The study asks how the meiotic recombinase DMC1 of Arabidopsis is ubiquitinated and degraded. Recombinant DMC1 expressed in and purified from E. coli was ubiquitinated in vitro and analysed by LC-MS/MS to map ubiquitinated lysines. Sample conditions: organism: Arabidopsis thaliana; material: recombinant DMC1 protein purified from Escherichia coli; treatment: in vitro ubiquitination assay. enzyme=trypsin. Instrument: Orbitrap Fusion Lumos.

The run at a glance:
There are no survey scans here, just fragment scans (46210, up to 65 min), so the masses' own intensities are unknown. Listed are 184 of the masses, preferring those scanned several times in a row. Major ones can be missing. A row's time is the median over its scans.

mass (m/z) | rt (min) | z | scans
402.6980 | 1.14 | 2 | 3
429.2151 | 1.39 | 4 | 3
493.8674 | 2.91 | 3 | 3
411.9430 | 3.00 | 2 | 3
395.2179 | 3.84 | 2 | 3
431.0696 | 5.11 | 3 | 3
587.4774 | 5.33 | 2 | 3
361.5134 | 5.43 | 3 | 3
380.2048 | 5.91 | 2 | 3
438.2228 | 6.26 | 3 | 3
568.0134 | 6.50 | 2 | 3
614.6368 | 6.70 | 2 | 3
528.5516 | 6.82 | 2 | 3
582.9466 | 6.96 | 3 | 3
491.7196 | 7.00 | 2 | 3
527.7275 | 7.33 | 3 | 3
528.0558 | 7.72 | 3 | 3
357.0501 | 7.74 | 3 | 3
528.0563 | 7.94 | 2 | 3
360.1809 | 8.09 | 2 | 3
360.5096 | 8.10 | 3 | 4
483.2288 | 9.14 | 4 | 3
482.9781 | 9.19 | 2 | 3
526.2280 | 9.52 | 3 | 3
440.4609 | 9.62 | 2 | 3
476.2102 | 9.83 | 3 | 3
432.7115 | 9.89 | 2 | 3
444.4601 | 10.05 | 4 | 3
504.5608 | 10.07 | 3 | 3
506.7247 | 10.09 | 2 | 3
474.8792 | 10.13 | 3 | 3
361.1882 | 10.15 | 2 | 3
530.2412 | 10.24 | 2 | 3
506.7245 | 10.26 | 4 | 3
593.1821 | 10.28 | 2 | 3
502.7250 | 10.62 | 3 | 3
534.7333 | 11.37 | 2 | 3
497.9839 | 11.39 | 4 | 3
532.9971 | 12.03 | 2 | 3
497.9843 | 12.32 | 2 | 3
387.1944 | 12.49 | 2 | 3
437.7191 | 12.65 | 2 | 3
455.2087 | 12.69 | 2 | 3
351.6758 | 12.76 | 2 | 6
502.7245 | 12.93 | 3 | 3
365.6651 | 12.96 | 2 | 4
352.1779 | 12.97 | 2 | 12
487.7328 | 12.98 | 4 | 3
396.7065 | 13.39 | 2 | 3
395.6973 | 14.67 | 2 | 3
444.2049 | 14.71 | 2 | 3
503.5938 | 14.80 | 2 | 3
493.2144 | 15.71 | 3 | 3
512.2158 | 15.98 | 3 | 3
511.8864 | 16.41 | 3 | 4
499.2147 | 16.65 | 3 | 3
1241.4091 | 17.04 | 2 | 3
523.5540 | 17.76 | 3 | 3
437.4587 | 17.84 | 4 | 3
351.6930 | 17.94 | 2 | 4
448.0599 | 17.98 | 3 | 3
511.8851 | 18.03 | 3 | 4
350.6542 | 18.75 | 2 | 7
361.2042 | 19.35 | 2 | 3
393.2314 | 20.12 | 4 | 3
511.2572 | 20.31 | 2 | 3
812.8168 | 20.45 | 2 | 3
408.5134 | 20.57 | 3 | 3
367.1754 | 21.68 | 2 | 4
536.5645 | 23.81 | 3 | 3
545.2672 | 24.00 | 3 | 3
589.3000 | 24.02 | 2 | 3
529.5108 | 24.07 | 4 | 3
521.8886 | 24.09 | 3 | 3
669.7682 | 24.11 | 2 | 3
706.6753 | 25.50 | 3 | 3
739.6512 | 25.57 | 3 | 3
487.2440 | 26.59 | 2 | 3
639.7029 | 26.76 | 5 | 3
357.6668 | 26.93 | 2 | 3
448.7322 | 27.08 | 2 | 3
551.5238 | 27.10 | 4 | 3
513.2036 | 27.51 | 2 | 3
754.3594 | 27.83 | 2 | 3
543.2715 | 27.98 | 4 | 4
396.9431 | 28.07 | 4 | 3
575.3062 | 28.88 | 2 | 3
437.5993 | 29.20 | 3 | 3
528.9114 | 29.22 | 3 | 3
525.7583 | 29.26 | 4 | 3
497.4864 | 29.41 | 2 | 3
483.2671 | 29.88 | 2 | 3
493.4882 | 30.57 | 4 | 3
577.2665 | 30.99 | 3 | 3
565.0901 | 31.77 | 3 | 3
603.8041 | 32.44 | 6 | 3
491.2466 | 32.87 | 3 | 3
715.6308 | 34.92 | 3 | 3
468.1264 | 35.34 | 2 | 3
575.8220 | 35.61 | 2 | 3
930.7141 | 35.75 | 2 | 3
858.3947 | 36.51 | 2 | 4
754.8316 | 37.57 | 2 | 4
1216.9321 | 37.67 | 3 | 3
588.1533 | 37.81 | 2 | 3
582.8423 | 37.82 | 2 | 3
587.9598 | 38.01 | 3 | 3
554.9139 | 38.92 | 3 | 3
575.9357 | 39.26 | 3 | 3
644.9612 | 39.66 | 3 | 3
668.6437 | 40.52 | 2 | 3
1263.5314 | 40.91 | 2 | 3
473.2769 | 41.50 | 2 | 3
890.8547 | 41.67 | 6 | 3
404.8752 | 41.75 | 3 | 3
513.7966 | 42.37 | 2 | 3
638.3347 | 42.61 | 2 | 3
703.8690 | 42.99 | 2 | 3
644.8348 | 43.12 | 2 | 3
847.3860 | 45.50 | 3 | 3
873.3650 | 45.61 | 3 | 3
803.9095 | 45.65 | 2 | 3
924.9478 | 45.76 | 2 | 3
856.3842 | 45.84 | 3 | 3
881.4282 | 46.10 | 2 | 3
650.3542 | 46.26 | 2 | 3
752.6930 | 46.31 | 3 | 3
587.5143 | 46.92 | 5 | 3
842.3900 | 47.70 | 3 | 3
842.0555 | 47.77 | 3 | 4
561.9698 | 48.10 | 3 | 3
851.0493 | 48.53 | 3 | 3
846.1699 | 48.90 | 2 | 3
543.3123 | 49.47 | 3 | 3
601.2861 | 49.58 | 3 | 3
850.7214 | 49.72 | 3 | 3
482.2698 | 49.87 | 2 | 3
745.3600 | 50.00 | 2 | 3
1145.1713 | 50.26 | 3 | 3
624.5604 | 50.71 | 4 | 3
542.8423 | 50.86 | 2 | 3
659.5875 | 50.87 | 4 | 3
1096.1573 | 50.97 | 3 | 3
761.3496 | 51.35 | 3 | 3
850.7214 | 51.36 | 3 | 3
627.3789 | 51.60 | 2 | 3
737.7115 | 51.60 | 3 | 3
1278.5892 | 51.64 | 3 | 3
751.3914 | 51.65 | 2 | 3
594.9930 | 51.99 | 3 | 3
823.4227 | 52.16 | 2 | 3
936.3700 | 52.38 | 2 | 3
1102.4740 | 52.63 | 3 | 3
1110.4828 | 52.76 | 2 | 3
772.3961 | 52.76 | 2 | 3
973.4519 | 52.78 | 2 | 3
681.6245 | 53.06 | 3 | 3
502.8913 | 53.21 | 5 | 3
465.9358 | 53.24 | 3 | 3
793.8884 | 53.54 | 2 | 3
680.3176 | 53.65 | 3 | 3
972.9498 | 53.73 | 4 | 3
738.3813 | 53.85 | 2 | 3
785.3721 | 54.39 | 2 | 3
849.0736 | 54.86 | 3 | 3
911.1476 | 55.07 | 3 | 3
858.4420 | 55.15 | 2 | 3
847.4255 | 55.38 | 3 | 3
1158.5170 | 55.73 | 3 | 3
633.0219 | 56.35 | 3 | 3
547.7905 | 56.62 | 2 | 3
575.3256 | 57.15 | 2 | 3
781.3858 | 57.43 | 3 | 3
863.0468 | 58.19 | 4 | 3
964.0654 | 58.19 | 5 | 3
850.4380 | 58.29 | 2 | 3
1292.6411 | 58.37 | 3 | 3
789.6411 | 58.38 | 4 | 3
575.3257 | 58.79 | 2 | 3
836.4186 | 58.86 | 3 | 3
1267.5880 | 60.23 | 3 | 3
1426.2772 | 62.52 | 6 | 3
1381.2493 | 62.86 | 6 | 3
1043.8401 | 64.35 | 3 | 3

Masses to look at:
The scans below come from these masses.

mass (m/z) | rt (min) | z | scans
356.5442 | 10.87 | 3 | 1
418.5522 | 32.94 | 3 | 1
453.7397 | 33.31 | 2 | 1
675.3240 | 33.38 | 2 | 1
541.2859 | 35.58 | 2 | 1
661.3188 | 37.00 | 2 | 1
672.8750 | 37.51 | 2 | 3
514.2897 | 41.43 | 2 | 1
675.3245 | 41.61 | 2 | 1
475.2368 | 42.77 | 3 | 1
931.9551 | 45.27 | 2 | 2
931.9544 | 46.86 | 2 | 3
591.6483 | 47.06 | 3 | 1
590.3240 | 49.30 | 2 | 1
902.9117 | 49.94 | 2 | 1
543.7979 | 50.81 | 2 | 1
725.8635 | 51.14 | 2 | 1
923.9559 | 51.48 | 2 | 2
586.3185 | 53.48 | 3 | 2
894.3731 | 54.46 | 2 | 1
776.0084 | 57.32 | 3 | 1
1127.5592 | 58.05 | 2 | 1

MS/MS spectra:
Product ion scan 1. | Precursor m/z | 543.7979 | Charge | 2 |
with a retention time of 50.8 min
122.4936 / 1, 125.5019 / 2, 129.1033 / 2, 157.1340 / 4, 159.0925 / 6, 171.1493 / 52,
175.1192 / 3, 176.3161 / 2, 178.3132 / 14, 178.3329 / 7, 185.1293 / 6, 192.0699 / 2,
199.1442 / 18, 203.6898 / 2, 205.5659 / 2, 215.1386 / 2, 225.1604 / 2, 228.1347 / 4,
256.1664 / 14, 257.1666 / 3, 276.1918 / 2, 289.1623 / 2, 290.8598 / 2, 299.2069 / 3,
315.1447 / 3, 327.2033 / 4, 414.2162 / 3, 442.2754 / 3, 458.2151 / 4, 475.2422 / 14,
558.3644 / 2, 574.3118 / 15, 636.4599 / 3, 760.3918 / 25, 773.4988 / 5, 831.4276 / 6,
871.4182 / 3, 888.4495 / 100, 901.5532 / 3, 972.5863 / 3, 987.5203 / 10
Potential peptides: {"VVGAWVWNR": "99%"}
Fragment matches: {"159.0925": "imm W", "171.1493": "a2+", "175.1192": "y1+", "199.1442": "b2+", "228.1347": "int(VGA)", "256.1664": "b3+", "289.1623": "y2+", "299.2069": "a4+", "315.1447": "int(GAW)", "327.2033": "b4+", "414.2162": "int(VGAW)", "458.2151": "y3-NH3+", "475.2422": "y3+", "574.3118": "y4+", "760.3918": "y5+", "831.4276": "y6+", "871.4182": "y7-NH3+", "888.4495": "y7+", "987.5203": "y8+"}

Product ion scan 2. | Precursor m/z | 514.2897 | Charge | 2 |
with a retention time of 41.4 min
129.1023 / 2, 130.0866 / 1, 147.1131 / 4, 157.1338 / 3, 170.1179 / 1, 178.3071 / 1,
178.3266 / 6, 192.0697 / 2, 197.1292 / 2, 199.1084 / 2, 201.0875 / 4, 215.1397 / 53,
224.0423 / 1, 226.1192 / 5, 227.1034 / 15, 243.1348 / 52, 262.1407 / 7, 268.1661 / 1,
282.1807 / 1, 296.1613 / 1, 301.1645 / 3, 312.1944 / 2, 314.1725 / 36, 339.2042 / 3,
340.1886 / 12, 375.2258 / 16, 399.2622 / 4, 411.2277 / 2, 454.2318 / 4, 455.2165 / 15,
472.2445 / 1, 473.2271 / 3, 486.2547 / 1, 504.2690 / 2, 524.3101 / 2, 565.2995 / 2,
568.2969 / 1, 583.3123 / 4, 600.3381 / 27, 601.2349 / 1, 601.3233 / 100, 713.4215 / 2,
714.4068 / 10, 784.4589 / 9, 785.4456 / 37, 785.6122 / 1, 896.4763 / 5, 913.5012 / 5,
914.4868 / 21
Potential peptides: {"LEAPIEVEK": "75%"}
Fragment matches: {"129.1023": "y1-H2O+", "130.0866": "y1-NH3+", "147.1131": "y1+", "201.0875": "int(EA)", "215.1397": "a2+", "243.1348": "b2+", "282.1807": "int(API)", "296.1613": "b3-H2O+", "314.1725": "b3+", "340.1886": "int(PIE)", "375.2258": "y3+", "411.2277": "b4+", "486.2547": "y4-H2O+", "504.2690": "y4+", "524.3101": "b5+", "568.2969": "int(PIEVE)", "714.4068": "y6+", "785.4456": "y7+", "896.4763": "y8-H2O+", "914.4868": "y8+"}
Another precursor seems to contribute: IEAIPQIDK/2 at m/z 513.80, with y2+ 262.1407, y5+ 600.3381, y6+ 713.4215, y7+ 784.4589, y8+ 913.5012

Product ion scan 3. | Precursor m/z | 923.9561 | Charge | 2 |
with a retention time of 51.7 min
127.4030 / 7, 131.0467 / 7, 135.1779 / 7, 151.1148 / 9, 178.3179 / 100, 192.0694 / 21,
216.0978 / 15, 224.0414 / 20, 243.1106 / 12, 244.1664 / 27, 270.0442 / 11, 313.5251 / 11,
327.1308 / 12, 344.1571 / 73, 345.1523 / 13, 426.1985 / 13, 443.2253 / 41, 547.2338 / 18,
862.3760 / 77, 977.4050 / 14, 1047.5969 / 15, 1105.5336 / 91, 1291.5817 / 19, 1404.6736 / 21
Potential peptides: {"TNQVIADPGGGMFISDPK": "90%"}
Fragment matches: {"216.0978": "b2+", "243.1106": "int(NQ)", "244.1664": "y2+", "327.1308": "b3-NH3+", "344.1571": "b3+", "426.1985": "b4-NH3+", "443.2253": "b4+", "547.2338": "int(PGGGMF)", "1105.5336": "y11+", "1291.5817": "y13+", "1404.6736": "y14+"}

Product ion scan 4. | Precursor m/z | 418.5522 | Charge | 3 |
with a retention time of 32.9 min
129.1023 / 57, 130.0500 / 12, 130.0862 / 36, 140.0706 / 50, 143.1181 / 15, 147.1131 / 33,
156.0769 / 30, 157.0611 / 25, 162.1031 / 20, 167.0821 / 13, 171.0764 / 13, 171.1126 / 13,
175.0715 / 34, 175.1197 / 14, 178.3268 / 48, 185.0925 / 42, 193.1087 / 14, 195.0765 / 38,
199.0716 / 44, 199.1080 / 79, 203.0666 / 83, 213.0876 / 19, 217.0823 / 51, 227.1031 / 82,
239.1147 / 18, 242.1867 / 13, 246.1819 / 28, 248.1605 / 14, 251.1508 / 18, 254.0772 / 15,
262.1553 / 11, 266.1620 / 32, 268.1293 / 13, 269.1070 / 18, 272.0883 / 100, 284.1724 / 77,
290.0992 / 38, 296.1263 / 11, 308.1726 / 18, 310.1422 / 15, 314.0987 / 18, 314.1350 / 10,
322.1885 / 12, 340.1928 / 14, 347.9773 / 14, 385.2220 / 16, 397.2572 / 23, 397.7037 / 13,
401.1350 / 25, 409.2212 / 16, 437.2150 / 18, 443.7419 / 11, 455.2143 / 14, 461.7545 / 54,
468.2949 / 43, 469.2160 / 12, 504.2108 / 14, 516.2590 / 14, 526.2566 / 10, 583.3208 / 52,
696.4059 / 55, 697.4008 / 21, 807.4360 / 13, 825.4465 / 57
Potential peptides: {"ETTPELDALHK": "99%"}
Fragment matches: {"129.1023": "y1-H2O+", "130.0862": "y1-NH3+", "147.1131": "y1+", "213.0876": "b2-H2O+", "266.1620": "y2-H2O+", "284.1724": "y2+", "308.1726": "y8+++", "314.1350": "b3-H2O+", "322.1885": "int(ALH)", "340.1928": "y6-NH3++", "397.2572": "y3+", "437.2150": "int(DALH)", "455.2143": "int(PELD)", "461.7545": "y8++", "468.2949": "y4+", "583.3208": "y5+", "696.4059": "y6+", "807.4360": "y7-H2O+", "825.4465": "y7+"}

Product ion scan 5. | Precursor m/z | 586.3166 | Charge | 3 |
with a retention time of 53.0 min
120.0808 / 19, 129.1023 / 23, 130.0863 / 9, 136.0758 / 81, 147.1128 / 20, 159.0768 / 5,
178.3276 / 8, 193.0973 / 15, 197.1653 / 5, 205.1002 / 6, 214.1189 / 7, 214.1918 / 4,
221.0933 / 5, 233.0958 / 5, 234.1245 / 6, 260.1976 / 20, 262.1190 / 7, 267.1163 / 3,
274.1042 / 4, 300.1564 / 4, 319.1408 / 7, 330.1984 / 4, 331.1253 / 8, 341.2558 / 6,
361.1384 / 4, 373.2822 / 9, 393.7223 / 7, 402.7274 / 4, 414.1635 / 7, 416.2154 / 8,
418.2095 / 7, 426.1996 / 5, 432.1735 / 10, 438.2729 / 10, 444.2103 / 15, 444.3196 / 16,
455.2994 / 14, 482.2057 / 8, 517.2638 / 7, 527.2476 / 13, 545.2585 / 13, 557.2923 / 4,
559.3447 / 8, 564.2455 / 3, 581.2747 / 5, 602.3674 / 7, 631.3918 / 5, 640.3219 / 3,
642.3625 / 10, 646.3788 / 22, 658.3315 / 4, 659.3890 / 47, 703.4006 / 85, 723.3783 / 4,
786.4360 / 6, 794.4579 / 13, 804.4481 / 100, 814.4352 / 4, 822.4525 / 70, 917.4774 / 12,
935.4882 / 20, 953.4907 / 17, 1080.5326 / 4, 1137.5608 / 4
Potential peptides: {"KIVNFGYMTGSDALIK": "99%"}
Fragment matches: {"120.0808": "imm F", "129.1023": "y1-H2O+", "130.0863": "y1-NH3+", "136.0758": "imm Y", "147.1128": "y1+", "159.0768": "int(TG)", "193.0973": "int(GY-CO)", "205.1002": "int(MT-CO)", "214.1189": "int(VN)", "214.1918": "a2+", "221.0933": "int(GY)", "233.0958": "int(MT)", "234.1245": "int(NF-CO)", "260.1976": "y2+", "262.1190": "int(NF)", "274.1042": "int(SDA)", "300.1564": "int(DAL)", "319.1408": "int(NFG)", "330.1984": "b6++", "331.1253": "int(GSDA)", "341.2558": "b3+", "361.1384": "int(TGSD)", "373.2822": "y3+", "393.7223": "y8-H2O++", "402.7274": "y8++", "418.2095": "int(VNFG)", "438.2729": "b4-NH3+", "444.3196": "y4+", "455.2994": "b4+", "482.2057": "int(NFGY)", "559.3447": "y5+", "602.3674": "b5+", "631.3918": "a6+", "642.3625": "b6-NH3+", "646.3788": "y6+", "659.3890": "b6+", "703.4006": "y7+", "786.4360": "y8-H2O+", "794.4579": "a7+", "804.4481": "y8+", "822.4525": "b7+", "917.4774": "y9-H2O+", "935.4882": "y9+", "953.4907": "b8+", "1080.5326": "y10-H2O+", "1137.5608": "y11-H2O+"}

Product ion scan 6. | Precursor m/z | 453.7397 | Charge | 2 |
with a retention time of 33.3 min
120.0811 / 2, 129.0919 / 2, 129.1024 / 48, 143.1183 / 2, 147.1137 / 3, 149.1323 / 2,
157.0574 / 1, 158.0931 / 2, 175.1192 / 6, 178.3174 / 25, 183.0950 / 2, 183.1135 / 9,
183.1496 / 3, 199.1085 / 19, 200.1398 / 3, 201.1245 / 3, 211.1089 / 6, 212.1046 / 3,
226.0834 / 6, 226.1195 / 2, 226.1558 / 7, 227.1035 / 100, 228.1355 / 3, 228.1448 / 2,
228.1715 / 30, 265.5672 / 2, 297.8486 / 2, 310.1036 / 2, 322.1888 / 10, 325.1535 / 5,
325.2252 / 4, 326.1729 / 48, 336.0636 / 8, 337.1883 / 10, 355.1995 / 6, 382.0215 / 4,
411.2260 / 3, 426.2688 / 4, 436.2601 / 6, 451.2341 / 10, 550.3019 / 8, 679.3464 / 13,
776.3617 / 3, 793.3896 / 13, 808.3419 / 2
Potential peptides: {"LNEVEFR": "99%"}
Fragment matches: {"120.0811": "imm F", "158.0931": "y1-NH3+", "175.1192": "y1+", "200.1398": "a2+", "211.1089": "b2-NH3+", "228.1355": "b2+", "322.1888": "y2+", "451.2341": "y3+", "550.3019": "y4+", "679.3464": "y5+", "776.3617": "y6-NH3+", "793.3896": "y6+"}

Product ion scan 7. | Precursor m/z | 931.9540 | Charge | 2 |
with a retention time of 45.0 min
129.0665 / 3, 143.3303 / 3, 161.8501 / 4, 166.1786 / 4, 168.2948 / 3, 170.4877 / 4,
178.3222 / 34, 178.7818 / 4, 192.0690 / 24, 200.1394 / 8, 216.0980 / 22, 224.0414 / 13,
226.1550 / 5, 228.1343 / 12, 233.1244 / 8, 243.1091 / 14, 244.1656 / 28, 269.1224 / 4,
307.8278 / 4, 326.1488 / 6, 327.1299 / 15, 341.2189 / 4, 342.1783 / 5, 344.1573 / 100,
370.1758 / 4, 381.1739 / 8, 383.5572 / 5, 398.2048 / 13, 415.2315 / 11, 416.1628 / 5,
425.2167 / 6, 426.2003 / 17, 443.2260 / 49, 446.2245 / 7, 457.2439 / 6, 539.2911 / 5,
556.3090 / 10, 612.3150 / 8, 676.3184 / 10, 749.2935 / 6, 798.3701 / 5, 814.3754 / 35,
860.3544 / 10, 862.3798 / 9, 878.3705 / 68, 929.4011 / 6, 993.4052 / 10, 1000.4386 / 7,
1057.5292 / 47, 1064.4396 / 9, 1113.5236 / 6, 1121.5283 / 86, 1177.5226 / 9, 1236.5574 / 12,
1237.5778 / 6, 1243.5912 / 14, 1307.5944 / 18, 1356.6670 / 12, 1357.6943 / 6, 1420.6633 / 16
Relative to scan 3, this peptide measures about 16.00 Da heavier. The peaks in common include that scan's b2+, b3+, b4+ and y2+. Moved by the same mass: that scan's y11+ to 1121.5283, y13+ to 1307.5944.
Potential peptides: {"TNQVIADPGGGM(+15.99)FISDPK": "90%"}
Fragment matches: {"200.1394": "int(QV-CO)", "216.0980": "b2+", "226.1550": "y2-H2O+", "228.1343": "int(QV)", "243.1091": "int(NQ)", "244.1656": "y2+", "269.1224": "int(PGGG)", "326.1488": "b3-H2O+", "327.1299": "b3-NH3+", "341.2189": "int(QVI)", "342.1783": "int(NQV)", "344.1573": "b3+", "415.2315": "a4+", "416.1628": "int(PGGGM(+15.99))", "425.2167": "b4-H2O+", "426.2003": "b4-NH3+", "443.2260": "b4+", "446.2245": "y4+", "556.3090": "b5+", "1057.5292": "y11-CH4SO+", "1121.5283": "y11+", "1236.5574": "y12+", "1243.5912": "y13-CH4SO+", "1307.5944": "y13+"}

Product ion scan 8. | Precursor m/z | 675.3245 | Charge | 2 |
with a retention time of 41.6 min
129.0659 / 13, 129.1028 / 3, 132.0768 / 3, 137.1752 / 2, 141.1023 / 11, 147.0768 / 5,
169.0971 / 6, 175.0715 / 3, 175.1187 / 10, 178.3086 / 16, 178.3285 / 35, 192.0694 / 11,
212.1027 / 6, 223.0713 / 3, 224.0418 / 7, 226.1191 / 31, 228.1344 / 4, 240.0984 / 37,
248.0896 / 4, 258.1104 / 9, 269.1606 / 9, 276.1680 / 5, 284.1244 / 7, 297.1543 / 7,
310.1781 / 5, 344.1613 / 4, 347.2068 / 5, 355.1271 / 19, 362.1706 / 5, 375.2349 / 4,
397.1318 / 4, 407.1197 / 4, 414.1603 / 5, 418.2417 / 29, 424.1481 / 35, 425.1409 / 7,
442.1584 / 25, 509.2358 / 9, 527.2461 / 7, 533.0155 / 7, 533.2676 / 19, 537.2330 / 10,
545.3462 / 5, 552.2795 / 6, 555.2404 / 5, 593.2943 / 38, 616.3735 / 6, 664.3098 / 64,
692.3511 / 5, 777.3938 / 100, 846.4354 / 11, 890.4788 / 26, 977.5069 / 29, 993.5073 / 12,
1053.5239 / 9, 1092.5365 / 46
Potential peptides: {"EQDSIIMDAATR": "99%"}
Fragment matches: {"175.1187": "y1+", "240.0984": "b2-H2O+", "258.1104": "b2+", "276.1680": "y2+", "347.2068": "y3+", "355.1271": "b3-H2O+", "418.2417": "y4+", "442.1584": "b4-H2O+", "533.2676": "y5+", "555.2404": "b5-H2O+", "664.3098": "y6+", "777.3938": "y7+", "890.4788": "y8+", "977.5069": "y9+", "1092.5365": "y10+"}

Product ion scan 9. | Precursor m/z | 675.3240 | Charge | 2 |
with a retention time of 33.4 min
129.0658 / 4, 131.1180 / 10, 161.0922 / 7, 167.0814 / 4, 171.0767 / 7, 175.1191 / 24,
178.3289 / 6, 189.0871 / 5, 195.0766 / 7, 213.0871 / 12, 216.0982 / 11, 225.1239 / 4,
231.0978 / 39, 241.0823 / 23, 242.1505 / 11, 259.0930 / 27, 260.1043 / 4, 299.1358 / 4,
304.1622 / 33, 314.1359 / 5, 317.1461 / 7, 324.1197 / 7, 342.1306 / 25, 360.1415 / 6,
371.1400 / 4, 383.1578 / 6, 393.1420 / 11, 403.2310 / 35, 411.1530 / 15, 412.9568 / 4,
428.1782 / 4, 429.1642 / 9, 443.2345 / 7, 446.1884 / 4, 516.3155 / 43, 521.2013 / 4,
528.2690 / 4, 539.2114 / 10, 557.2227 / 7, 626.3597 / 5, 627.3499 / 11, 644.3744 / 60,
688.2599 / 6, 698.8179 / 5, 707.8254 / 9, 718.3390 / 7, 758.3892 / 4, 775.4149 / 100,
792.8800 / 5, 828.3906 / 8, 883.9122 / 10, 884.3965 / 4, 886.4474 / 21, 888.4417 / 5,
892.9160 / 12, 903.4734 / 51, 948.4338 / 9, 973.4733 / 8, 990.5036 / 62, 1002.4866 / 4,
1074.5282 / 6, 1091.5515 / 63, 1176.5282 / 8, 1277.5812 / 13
Potential peptides: {"EETSQMQLVER": "99%"}
Fragment matches: {"161.0922": "int(TS-CO)", "171.0767": "int(TS-H2O)", "175.1191": "y1+", "189.0871": "int(TS)", "216.0982": "int(SQ)", "231.0978": "a2+", "241.0823": "b2-H2O+", "242.1505": "int(QL)", "259.0930": "b2+", "299.1358": "int(TSQ-H2O)", "304.1622": "y2+", "317.1461": "int(TSQ)", "342.1306": "b3-H2O+", "360.1415": "b3+", "403.2310": "y3+", "429.1642": "b4-H2O+", "443.2345": "y7-H2O++", "446.1884": "int(ETSQ)", "516.3155": "y4+", "557.2227": "b5-H2O+", "626.3597": "y5-H2O+", "627.3499": "y5-NH3+", "644.3744": "y5+", "688.2599": "b6-H2O+", "758.3892": "y6-NH3+", "775.4149": "y6+", "886.4474": "y7-NH3+", "903.4734": "y7+", "973.4733": "y8-NH3+", "990.5036": "y8+", "1074.5282": "y9-NH3+", "1091.5515": "y9+"}

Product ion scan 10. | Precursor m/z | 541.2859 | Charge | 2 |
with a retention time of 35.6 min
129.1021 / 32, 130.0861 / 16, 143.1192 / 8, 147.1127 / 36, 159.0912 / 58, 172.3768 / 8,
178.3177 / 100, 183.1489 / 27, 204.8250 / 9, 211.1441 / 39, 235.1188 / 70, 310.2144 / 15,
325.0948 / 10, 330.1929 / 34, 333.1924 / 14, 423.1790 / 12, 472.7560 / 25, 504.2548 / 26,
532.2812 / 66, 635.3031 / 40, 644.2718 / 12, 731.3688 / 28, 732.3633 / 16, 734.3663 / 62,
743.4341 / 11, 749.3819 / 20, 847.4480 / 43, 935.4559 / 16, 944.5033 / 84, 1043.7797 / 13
Potential peptides: {"HPLVMGNWK": "99%"}
Fragment matches: {"129.1021": "y1-H2O+", "130.0861": "y1-NH3+", "147.1127": "y1+", "159.0912": "imm W", "183.1489": "int(PL-CO)", "211.1441": "int(PL)", "235.1188": "b2+", "310.2144": "int(PLV)", "330.1929": "b3-H2O+", "333.1924": "y2+", "472.7560": "y8++", "504.2548": "y4+", "532.2812": "p-H2O++", "635.3031": "y5+", "731.3688": "b7-H2O+", "734.3663": "y6+", "749.3819": "b7+", "847.4480": "y7+", "935.4559": "b8+", "944.5033": "y8+"}

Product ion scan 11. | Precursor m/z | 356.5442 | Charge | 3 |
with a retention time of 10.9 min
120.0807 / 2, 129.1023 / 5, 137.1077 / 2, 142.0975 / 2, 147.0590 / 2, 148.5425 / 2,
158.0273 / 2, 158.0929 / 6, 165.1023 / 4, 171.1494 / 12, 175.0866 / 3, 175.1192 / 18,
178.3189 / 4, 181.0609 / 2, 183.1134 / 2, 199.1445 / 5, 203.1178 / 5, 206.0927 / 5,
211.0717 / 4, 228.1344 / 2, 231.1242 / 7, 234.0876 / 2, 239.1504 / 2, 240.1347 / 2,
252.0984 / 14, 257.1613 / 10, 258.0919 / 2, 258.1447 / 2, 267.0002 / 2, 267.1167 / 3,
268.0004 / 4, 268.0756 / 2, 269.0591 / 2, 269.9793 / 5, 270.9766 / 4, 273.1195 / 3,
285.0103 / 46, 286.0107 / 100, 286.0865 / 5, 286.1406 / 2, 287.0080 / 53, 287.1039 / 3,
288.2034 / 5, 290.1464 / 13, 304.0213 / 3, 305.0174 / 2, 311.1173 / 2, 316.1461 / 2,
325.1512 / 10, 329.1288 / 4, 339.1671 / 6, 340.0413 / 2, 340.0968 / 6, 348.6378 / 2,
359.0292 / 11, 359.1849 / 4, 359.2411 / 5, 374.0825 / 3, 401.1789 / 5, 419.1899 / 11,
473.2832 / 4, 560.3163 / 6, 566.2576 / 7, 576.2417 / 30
Potential peptides: {"QKHLSNALR isolated at M+1": "90%"}
Fragment matches: {"120.0807": "b2-H2O++", "158.0929": "y1-NH3+", "175.1192": "y1+", "239.1504": "b2-H2O+", "240.1347": "b2-NH3+", "257.1613": "b2+", "288.2034": "y2+", "359.2411": "y3+", "473.2832": "y4+", "560.3163": "y5+"}

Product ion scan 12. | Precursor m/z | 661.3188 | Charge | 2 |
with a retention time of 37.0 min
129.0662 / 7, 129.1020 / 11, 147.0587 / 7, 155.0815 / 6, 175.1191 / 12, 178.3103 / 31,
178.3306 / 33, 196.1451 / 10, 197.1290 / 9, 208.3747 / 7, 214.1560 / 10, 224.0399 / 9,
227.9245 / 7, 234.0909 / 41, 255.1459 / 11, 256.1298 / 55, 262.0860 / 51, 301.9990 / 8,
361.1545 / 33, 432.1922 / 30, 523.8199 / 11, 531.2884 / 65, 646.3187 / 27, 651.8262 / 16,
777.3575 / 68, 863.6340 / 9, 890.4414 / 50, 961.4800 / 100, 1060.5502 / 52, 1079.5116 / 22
Potential peptides: {"SC(+71.04)VAIMDGTTPR": "99%"}
Fragment matches: {"175.1191": "y1+", "234.0909": "a2+", "255.1459": "y2-NH3+", "262.0860": "b2+", "361.1545": "b3+", "432.1922": "b4+", "531.2884": "y5+", "646.3187": "y6+", "777.3575": "y7+", "890.4414": "y8+", "961.4800": "y9+", "1060.5502": "y10+"}

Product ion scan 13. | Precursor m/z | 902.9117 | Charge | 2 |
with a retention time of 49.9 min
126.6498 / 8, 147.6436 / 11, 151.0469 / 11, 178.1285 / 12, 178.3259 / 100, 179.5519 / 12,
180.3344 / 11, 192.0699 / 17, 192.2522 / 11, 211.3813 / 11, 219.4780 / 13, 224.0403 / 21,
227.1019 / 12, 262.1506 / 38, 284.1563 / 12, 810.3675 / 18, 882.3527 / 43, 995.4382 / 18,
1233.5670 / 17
Potential peptides: {"LATNGDTHLGGEDFDSR": "90%"}
Fragment matches: {"262.1506": "y2+", "810.3675": "b8+", "882.3527": "y8+", "995.4382": "y9+", "1233.5670": "y11+"}

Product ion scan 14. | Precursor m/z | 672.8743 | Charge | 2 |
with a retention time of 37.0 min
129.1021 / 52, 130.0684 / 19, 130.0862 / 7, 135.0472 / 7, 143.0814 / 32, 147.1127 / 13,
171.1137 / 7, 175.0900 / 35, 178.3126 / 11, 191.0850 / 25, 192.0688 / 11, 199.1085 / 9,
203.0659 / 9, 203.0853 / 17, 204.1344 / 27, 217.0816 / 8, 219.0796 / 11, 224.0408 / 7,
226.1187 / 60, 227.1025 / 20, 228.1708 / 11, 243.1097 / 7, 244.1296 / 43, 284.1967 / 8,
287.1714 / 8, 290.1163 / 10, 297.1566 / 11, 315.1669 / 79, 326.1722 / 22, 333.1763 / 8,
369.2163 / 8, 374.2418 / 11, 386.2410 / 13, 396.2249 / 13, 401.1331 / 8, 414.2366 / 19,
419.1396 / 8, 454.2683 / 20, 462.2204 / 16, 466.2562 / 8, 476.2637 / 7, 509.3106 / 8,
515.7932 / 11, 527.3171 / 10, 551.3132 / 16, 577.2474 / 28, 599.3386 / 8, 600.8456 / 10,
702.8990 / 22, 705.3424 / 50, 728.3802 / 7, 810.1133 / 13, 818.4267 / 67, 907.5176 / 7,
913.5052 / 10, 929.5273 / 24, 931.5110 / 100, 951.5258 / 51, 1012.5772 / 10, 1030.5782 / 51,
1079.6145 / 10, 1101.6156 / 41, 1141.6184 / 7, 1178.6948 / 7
Potential peptides: {"GSVAVLIKDEEGK": "99%"}
Fragment matches: {"129.1021": "y1-H2O+", "130.0862": "y1-NH3+", "147.1127": "y1+", "171.1137": "int(VA)", "204.1344": "y2+", "226.1187": "b3-H2O+", "244.1296": "b3+", "284.1967": "int(AVL)", "287.1714": "a4+", "297.1566": "b4-H2O+", "315.1669": "b4+", "333.1763": "y3+", "386.2410": "a5+", "396.2249": "b5-H2O+", "414.2366": "b5+", "462.2204": "y4+", "466.2562": "y8++", "509.3106": "b6-H2O+", "515.7932": "y9++", "527.3171": "b6+", "551.3132": "y10++", "577.2474": "y5+", "600.8456": "y11++", "705.3424": "y6+", "818.4267": "y7+", "913.5052": "y8-H2O+", "931.5110": "y8+", "1012.5772": "b10+", "1030.5782": "y9+", "1101.6156": "y10+", "1141.6184": "b11+"}

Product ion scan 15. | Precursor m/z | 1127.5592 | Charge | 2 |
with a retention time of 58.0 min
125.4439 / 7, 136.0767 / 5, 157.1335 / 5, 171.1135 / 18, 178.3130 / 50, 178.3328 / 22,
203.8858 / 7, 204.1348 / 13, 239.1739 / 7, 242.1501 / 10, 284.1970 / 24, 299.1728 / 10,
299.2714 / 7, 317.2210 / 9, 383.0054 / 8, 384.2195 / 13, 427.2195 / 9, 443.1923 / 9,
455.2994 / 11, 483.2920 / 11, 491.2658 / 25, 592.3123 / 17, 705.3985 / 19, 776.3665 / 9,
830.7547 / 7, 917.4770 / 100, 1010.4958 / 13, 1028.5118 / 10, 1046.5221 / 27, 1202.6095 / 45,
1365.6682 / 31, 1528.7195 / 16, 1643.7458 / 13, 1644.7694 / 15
Potential peptides: {"VALAGAQDYYGVEPDLTC(+71.04)LGK": "99%"}
Fragment matches: {"136.0767": "imm Y", "171.1135": "b2+", "204.1348": "y2+", "242.1501": "int(LAG)", "284.1970": "b3+", "317.2210": "y3+", "427.2195": "int(PDLT)", "455.2994": "a6+", "483.2920": "b6+", "491.2658": "y4+", "592.3123": "y5+", "705.3985": "y6+", "917.4770": "y8+", "1028.5118": "y9-H2O+", "1046.5221": "y9+", "1202.6095": "y11+", "1365.6682": "y12+", "1528.7195": "y13+", "1643.7458": "y14+"}

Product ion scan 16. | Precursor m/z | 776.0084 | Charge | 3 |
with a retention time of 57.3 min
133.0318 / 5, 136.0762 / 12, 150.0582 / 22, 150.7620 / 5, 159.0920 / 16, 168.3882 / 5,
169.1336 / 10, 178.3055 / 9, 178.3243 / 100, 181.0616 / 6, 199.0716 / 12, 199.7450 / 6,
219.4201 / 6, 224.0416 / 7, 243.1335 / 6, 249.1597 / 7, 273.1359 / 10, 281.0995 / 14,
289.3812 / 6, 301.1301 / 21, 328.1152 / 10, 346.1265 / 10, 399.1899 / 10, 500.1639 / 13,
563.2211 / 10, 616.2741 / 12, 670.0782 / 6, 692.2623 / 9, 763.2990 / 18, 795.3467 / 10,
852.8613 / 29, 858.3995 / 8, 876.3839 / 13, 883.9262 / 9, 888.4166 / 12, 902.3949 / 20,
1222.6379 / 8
Potential peptides: {"HYFDEALSGGKPGDDDVIEMM": "99%"}
Fragment matches: {"136.0762": "imm Y", "150.0582": "y1+", "243.1335": "int(IE)", "273.1359": "a2+", "281.0995": "y2+", "301.1301": "b2+", "500.1639": "int(PGDDD)", "563.2211": "b4+", "616.2741": "y11-H2O++", "692.2623": "b5+", "763.2990": "b6+", "795.3467": "b15++", "852.8613": "b16++", "876.3839": "b7+", "902.3949": "b17++"}

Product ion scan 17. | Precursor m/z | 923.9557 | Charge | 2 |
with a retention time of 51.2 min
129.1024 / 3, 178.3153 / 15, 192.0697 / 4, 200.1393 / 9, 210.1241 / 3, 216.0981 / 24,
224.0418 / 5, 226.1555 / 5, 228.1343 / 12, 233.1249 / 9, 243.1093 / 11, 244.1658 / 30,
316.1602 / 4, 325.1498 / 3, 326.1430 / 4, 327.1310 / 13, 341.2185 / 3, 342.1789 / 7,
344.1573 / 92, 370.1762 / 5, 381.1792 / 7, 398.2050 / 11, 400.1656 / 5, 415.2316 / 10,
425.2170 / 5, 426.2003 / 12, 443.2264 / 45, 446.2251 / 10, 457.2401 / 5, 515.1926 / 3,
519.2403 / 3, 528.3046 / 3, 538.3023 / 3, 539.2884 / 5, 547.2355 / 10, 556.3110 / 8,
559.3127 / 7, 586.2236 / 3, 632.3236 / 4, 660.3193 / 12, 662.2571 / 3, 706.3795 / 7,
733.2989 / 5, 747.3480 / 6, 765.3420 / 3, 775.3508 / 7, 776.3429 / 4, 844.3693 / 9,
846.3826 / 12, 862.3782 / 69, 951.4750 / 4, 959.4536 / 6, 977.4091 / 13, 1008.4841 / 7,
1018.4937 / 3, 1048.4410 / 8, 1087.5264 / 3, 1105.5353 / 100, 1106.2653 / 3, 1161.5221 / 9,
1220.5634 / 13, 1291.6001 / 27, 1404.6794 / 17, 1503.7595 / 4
The same precursor as scan 3. Shared peaks include that scan's b2+, b3+, b4+, y2+, y11+, y13+ and y14+.
Potential peptides: {"TNQVIADPGGGMFISDPK": "99%"}
Fragment matches: {"129.1024": "y1-H2O+", "200.1393": "int(QV-CO)", "216.0981": "b2+", "226.1555": "y2-H2O+", "228.1343": "int(QV)", "243.1093": "int(NQ)", "244.1658": "y2+", "316.1602": "a3+", "326.1430": "b3-H2O+", "327.1310": "b3-NH3+", "341.2185": "int(QVI)", "342.1789": "int(NQV)", "344.1573": "b3+", "400.1656": "int(PGGGM)", "415.2316": "a4+", "425.2170": "b4-H2O+", "426.2003": "b4-NH3+", "443.2264": "b4+", "446.2251": "y4+", "538.3023": "b5-H2O+", "539.2884": "b5-NH3+", "547.2355": "int(PGGGMF)", "556.3110": "b5+", "559.3127": "y5+", "706.3795": "y6+", "1008.4841": "y10+", "1087.5264": "y11-H2O+", "1105.5353": "y11+", "1220.5634": "y12+", "1291.6001": "y13+", "1404.6794": "y14+", "1503.7595": "y15+"}

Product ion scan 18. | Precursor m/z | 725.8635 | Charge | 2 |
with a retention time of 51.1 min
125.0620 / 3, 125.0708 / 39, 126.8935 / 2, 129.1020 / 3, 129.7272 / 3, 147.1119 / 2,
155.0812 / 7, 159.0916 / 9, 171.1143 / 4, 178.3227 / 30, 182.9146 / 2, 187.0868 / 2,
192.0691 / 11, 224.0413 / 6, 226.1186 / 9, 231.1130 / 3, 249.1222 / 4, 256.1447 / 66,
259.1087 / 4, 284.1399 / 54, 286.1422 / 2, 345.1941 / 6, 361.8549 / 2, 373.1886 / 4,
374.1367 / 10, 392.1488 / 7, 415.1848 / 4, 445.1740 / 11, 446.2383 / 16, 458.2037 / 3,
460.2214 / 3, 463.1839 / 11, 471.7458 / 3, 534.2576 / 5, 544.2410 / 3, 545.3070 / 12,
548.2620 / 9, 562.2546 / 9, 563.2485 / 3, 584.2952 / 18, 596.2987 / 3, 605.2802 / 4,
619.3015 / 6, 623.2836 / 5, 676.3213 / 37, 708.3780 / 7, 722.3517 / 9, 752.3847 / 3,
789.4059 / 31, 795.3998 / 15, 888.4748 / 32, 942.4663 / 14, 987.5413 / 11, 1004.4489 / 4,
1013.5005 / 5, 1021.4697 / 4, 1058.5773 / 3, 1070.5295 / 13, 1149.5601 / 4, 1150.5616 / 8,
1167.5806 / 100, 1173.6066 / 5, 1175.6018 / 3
Potential peptides: {"PWPGAFSYVGNQK": "99%"}
Fragment matches: {"129.1020": "y1-H2O+", "147.1119": "y1+", "155.0812": "int(PG)", "159.0916": "imm W", "226.1186": "int(PGA)", "256.1447": "a2+", "284.1399": "b2+", "373.1886": "int(PGAF)", "446.2383": "y4+", "460.2214": "int(PGAFS)", "471.7458": "y8++", "545.3070": "y5+", "584.2952": "y11++", "623.2836": "int(PGAFSY)", "708.3780": "y6+", "795.3998": "y7+", "942.4663": "y8+", "1013.5005": "y9+", "1070.5295": "y10+", "1149.5601": "y11-H2O+", "1150.5616": "y11-NH3+", "1167.5806": "y11+"}

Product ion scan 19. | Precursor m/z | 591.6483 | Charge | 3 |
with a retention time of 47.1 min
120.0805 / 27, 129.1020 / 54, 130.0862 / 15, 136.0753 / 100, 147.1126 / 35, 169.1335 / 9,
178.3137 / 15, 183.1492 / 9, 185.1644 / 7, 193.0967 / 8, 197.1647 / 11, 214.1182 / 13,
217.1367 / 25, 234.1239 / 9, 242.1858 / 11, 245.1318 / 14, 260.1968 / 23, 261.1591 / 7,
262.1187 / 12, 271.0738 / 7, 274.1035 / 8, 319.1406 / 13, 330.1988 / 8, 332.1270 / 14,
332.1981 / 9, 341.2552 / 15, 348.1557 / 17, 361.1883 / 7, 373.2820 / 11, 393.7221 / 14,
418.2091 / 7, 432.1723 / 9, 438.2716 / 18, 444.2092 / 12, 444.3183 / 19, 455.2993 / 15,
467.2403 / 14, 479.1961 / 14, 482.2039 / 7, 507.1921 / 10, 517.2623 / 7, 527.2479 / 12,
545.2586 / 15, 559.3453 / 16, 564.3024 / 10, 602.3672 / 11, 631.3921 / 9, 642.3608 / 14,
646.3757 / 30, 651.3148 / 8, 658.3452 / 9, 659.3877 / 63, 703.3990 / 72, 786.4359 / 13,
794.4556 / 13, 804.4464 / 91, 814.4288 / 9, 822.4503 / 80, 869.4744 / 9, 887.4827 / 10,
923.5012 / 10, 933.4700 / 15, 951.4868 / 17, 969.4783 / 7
Against scan 5, the neutral mass is about 16.00 Da heavier. Recurring here: scan 5's y1+, y2+, y3+, y4+, y5+, y6+, y7+ and y8+. Shifted by that mass: that scan's b8+ to 969.4783, y9+ to 951.4868.
Potential peptides: {"KIVNFGYM(+15.99)TGSDALIK": "99%"}
Fragment matches: {"120.0805": "imm F", "129.1020": "y1-H2O+", "130.0862": "y1-NH3+", "136.0753": "imm Y", "147.1126": "y1+", "214.1182": "int(VN)", "234.1239": "int(NF-CO)", "242.1858": "b2+", "260.1968": "y2+", "262.1187": "int(NF)", "274.1035": "int(SDA)", "319.1406": "int(NFG)", "330.1988": "b6++", "341.2552": "b3+", "361.1883": "int(VNF)", "373.2820": "y3+", "393.7221": "y8-H2O++", "418.2091": "int(VNFG)", "438.2716": "b4-NH3+", "444.3183": "y4+", "455.2993": "b4+", "467.2403": "y9-H2O++", "482.2039": "int(NFGY)", "559.3453": "y5+", "602.3672": "b5+", "631.3921": "a6+", "642.3608": "b6-NH3+", "646.3757": "y6+", "651.3148": "y12-NH3++", "659.3877": "b6+", "703.3990": "y7+", "786.4359": "y8-H2O+", "794.4556": "a7+", "804.4464": "y8+", "822.4503": "b7+", "887.4827": "y9-CH4SO+", "933.4700": "y9-H2O+", "951.4868": "y9+", "969.4783": "b8+"}

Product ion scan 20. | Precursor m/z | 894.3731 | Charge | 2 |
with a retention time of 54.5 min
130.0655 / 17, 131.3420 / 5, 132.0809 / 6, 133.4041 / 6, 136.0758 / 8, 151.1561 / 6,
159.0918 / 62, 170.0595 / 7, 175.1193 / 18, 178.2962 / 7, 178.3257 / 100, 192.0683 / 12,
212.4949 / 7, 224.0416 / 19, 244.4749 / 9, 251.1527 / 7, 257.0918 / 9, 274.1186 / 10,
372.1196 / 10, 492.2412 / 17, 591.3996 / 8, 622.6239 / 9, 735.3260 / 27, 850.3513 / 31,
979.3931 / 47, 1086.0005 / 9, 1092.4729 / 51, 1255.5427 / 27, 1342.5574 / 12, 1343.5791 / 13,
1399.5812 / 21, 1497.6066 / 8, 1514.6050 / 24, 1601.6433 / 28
Potential peptides: {"WSDGSYLEDQDMWR": "99%"}
Fragment matches: {"136.0758": "imm Y", "159.0918": "imm W", "175.1193": "y1+", "274.1186": "b2+", "492.2412": "y3+", "735.3260": "y5+", "850.3513": "y6+", "979.3931": "y7+", "1092.4729": "y8+", "1255.5427": "y9+", "1342.5574": "y10+", "1399.5812": "y11+", "1497.6066": "y12-NH3+", "1514.6050": "y12+", "1601.6433": "y13+"}

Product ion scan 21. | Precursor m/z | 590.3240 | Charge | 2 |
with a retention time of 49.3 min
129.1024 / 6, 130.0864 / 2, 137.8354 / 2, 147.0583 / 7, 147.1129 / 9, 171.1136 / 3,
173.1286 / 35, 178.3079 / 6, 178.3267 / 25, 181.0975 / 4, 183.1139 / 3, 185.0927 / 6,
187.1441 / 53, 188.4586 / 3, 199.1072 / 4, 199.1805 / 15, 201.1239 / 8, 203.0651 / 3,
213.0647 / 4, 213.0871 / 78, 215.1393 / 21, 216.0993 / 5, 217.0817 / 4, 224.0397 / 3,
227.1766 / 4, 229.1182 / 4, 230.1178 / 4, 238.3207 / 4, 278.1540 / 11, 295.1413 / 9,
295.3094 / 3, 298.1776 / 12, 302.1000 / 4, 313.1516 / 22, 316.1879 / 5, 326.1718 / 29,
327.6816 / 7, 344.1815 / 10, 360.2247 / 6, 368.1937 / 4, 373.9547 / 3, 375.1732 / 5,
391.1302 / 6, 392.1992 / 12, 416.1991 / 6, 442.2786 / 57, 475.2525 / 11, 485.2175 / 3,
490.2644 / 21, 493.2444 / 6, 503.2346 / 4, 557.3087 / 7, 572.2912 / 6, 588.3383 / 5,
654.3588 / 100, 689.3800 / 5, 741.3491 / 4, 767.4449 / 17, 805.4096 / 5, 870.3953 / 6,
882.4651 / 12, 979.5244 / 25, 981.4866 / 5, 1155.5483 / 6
Potential peptides: {"SIPDIPDPVAR": "99%"}
Fragment matches: {"173.1286": "a2+", "183.1139": "b2-H2O+", "201.1239": "b2+", "298.1776": "b3+", "326.1718": "int(IPD)", "327.6816": "y6++", "442.2786": "y4+", "490.2644": "y9++", "557.3087": "y5+", "654.3588": "y6+", "767.4449": "y7+", "882.4651": "y8+", "979.5244": "y9+"}

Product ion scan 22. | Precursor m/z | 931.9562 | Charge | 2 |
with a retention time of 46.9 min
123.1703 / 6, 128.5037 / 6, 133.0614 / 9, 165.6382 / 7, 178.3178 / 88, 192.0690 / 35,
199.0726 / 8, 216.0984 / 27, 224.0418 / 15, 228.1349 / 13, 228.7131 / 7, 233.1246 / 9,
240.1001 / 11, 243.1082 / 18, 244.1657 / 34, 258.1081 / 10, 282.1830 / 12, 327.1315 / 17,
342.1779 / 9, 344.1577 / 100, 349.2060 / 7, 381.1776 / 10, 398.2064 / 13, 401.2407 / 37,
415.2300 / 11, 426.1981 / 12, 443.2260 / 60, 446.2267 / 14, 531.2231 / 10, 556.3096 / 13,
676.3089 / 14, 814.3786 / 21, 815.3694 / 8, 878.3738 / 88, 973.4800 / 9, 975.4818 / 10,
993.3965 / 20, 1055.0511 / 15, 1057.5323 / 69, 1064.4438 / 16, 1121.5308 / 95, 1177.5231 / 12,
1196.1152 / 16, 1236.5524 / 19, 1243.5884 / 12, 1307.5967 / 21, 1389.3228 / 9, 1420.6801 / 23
Same precursor as scan 7, but 2 min later. Recurring here: that scan's b3+, b4+, b5+, y2+, y4+, y11+, y12+ and y13+.
Potential peptides: {"TNQVIADPGGGM(+15.99)FISDPK": "85%"}
Fragment matches: {"199.0726": "b2-NH3+", "216.0984": "b2+", "228.1349": "int(QV)", "243.1082": "int(NQ)", "244.1657": "y2+", "327.1315": "b3-NH3+", "342.1779": "int(NQV)", "344.1577": "b3+", "415.2300": "a4+", "426.1981": "b4-NH3+", "443.2260": "b4+", "446.2267": "y4+", "556.3096": "b5+", "1057.5323": "y11-CH4SO+", "1121.5308": "y11+", "1236.5524": "y12+", "1307.5967": "y13+", "1420.6801": "y14+"}

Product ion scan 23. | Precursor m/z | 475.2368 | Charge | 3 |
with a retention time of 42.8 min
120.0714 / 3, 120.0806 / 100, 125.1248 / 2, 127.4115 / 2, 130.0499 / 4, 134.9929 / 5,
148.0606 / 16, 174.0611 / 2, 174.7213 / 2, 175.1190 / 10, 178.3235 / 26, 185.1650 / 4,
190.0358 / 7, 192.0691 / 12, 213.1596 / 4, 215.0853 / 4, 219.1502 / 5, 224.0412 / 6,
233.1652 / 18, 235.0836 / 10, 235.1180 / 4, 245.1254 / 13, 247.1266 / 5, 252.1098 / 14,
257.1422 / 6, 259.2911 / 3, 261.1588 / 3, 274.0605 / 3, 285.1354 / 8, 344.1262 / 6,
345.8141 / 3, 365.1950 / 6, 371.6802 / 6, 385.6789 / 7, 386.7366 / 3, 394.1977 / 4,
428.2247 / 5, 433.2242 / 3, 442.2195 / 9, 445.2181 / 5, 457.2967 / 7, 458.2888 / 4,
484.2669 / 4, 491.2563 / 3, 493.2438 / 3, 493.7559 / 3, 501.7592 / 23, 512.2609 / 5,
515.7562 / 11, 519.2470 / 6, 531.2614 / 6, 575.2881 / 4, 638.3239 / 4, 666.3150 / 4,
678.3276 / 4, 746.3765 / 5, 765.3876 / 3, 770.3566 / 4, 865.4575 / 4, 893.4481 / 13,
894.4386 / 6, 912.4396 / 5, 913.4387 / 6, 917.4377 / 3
Potential peptides: {"FLNHPHFHFVE": "99%"}
Fragment matches: {"120.0806": "imm F", "130.0499": "y1-H2O+", "148.0606": "y1+", "233.1652": "a2+", "235.1180": "int(HP)", "247.1266": "y2+", "252.1098": "int(NH)", "257.1422": "int(HF-CO)", "261.1588": "b2+", "285.1354": "int(HF)", "365.1950": "int(LNH)", "394.1977": "y3+", "484.2669": "a4+", "512.2609": "b4+", "515.7562": "b8++", "519.2470": "int(HPHF)", "531.2614": "y4+", "666.3150": "int(PHFHF)", "678.3276": "y5+", "746.3765": "b6+", "765.3876": "int(PHFHFV)", "893.4481": "b7+", "894.4386": "y7-H2O+", "912.4396": "y7+", "913.4387": "y7+ isotope"}

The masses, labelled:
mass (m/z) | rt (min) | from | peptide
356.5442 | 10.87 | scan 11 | QKHLSNALR isolated at M+1
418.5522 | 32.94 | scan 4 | ETTPELDALHK
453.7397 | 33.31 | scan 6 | LNEVEFR
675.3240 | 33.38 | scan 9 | EETSQMQLVER
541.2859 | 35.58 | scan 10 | HPLVMGNWK
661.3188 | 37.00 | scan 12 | SC(+71.04)VAIMDGTTPR
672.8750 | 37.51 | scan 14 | GSVAVLIKDEEGK
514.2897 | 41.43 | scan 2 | LEAPIEVEK (uncertain)
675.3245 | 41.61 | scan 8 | EQDSIIMDAATR
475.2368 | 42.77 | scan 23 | FLNHPHFHFVE
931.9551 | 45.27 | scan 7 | TNQVIADPGGGM(+15.99)FISDPK
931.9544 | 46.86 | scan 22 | TNQVIADPGGGM(+15.99)FISDPK
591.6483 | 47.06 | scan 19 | KIVNFGYM(+15.99)TGSDALIK
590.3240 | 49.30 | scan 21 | SIPDIPDPVAR
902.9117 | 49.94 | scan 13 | LATNGDTHLGGEDFDSR
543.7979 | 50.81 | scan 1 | VVGAWVWNR
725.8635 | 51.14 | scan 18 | PWPGAFSYVGNQK
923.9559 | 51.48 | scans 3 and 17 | TNQVIADPGGGMFISDPK
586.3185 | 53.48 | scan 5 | KIVNFGYMTGSDALIK
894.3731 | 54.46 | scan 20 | WSDGSYLEDQDMWR
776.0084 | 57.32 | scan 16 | HYFDEALSGGKPGDDDVIEMM
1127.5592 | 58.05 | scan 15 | VALAGAQDYYGVEPDLTC(+71.04)LGK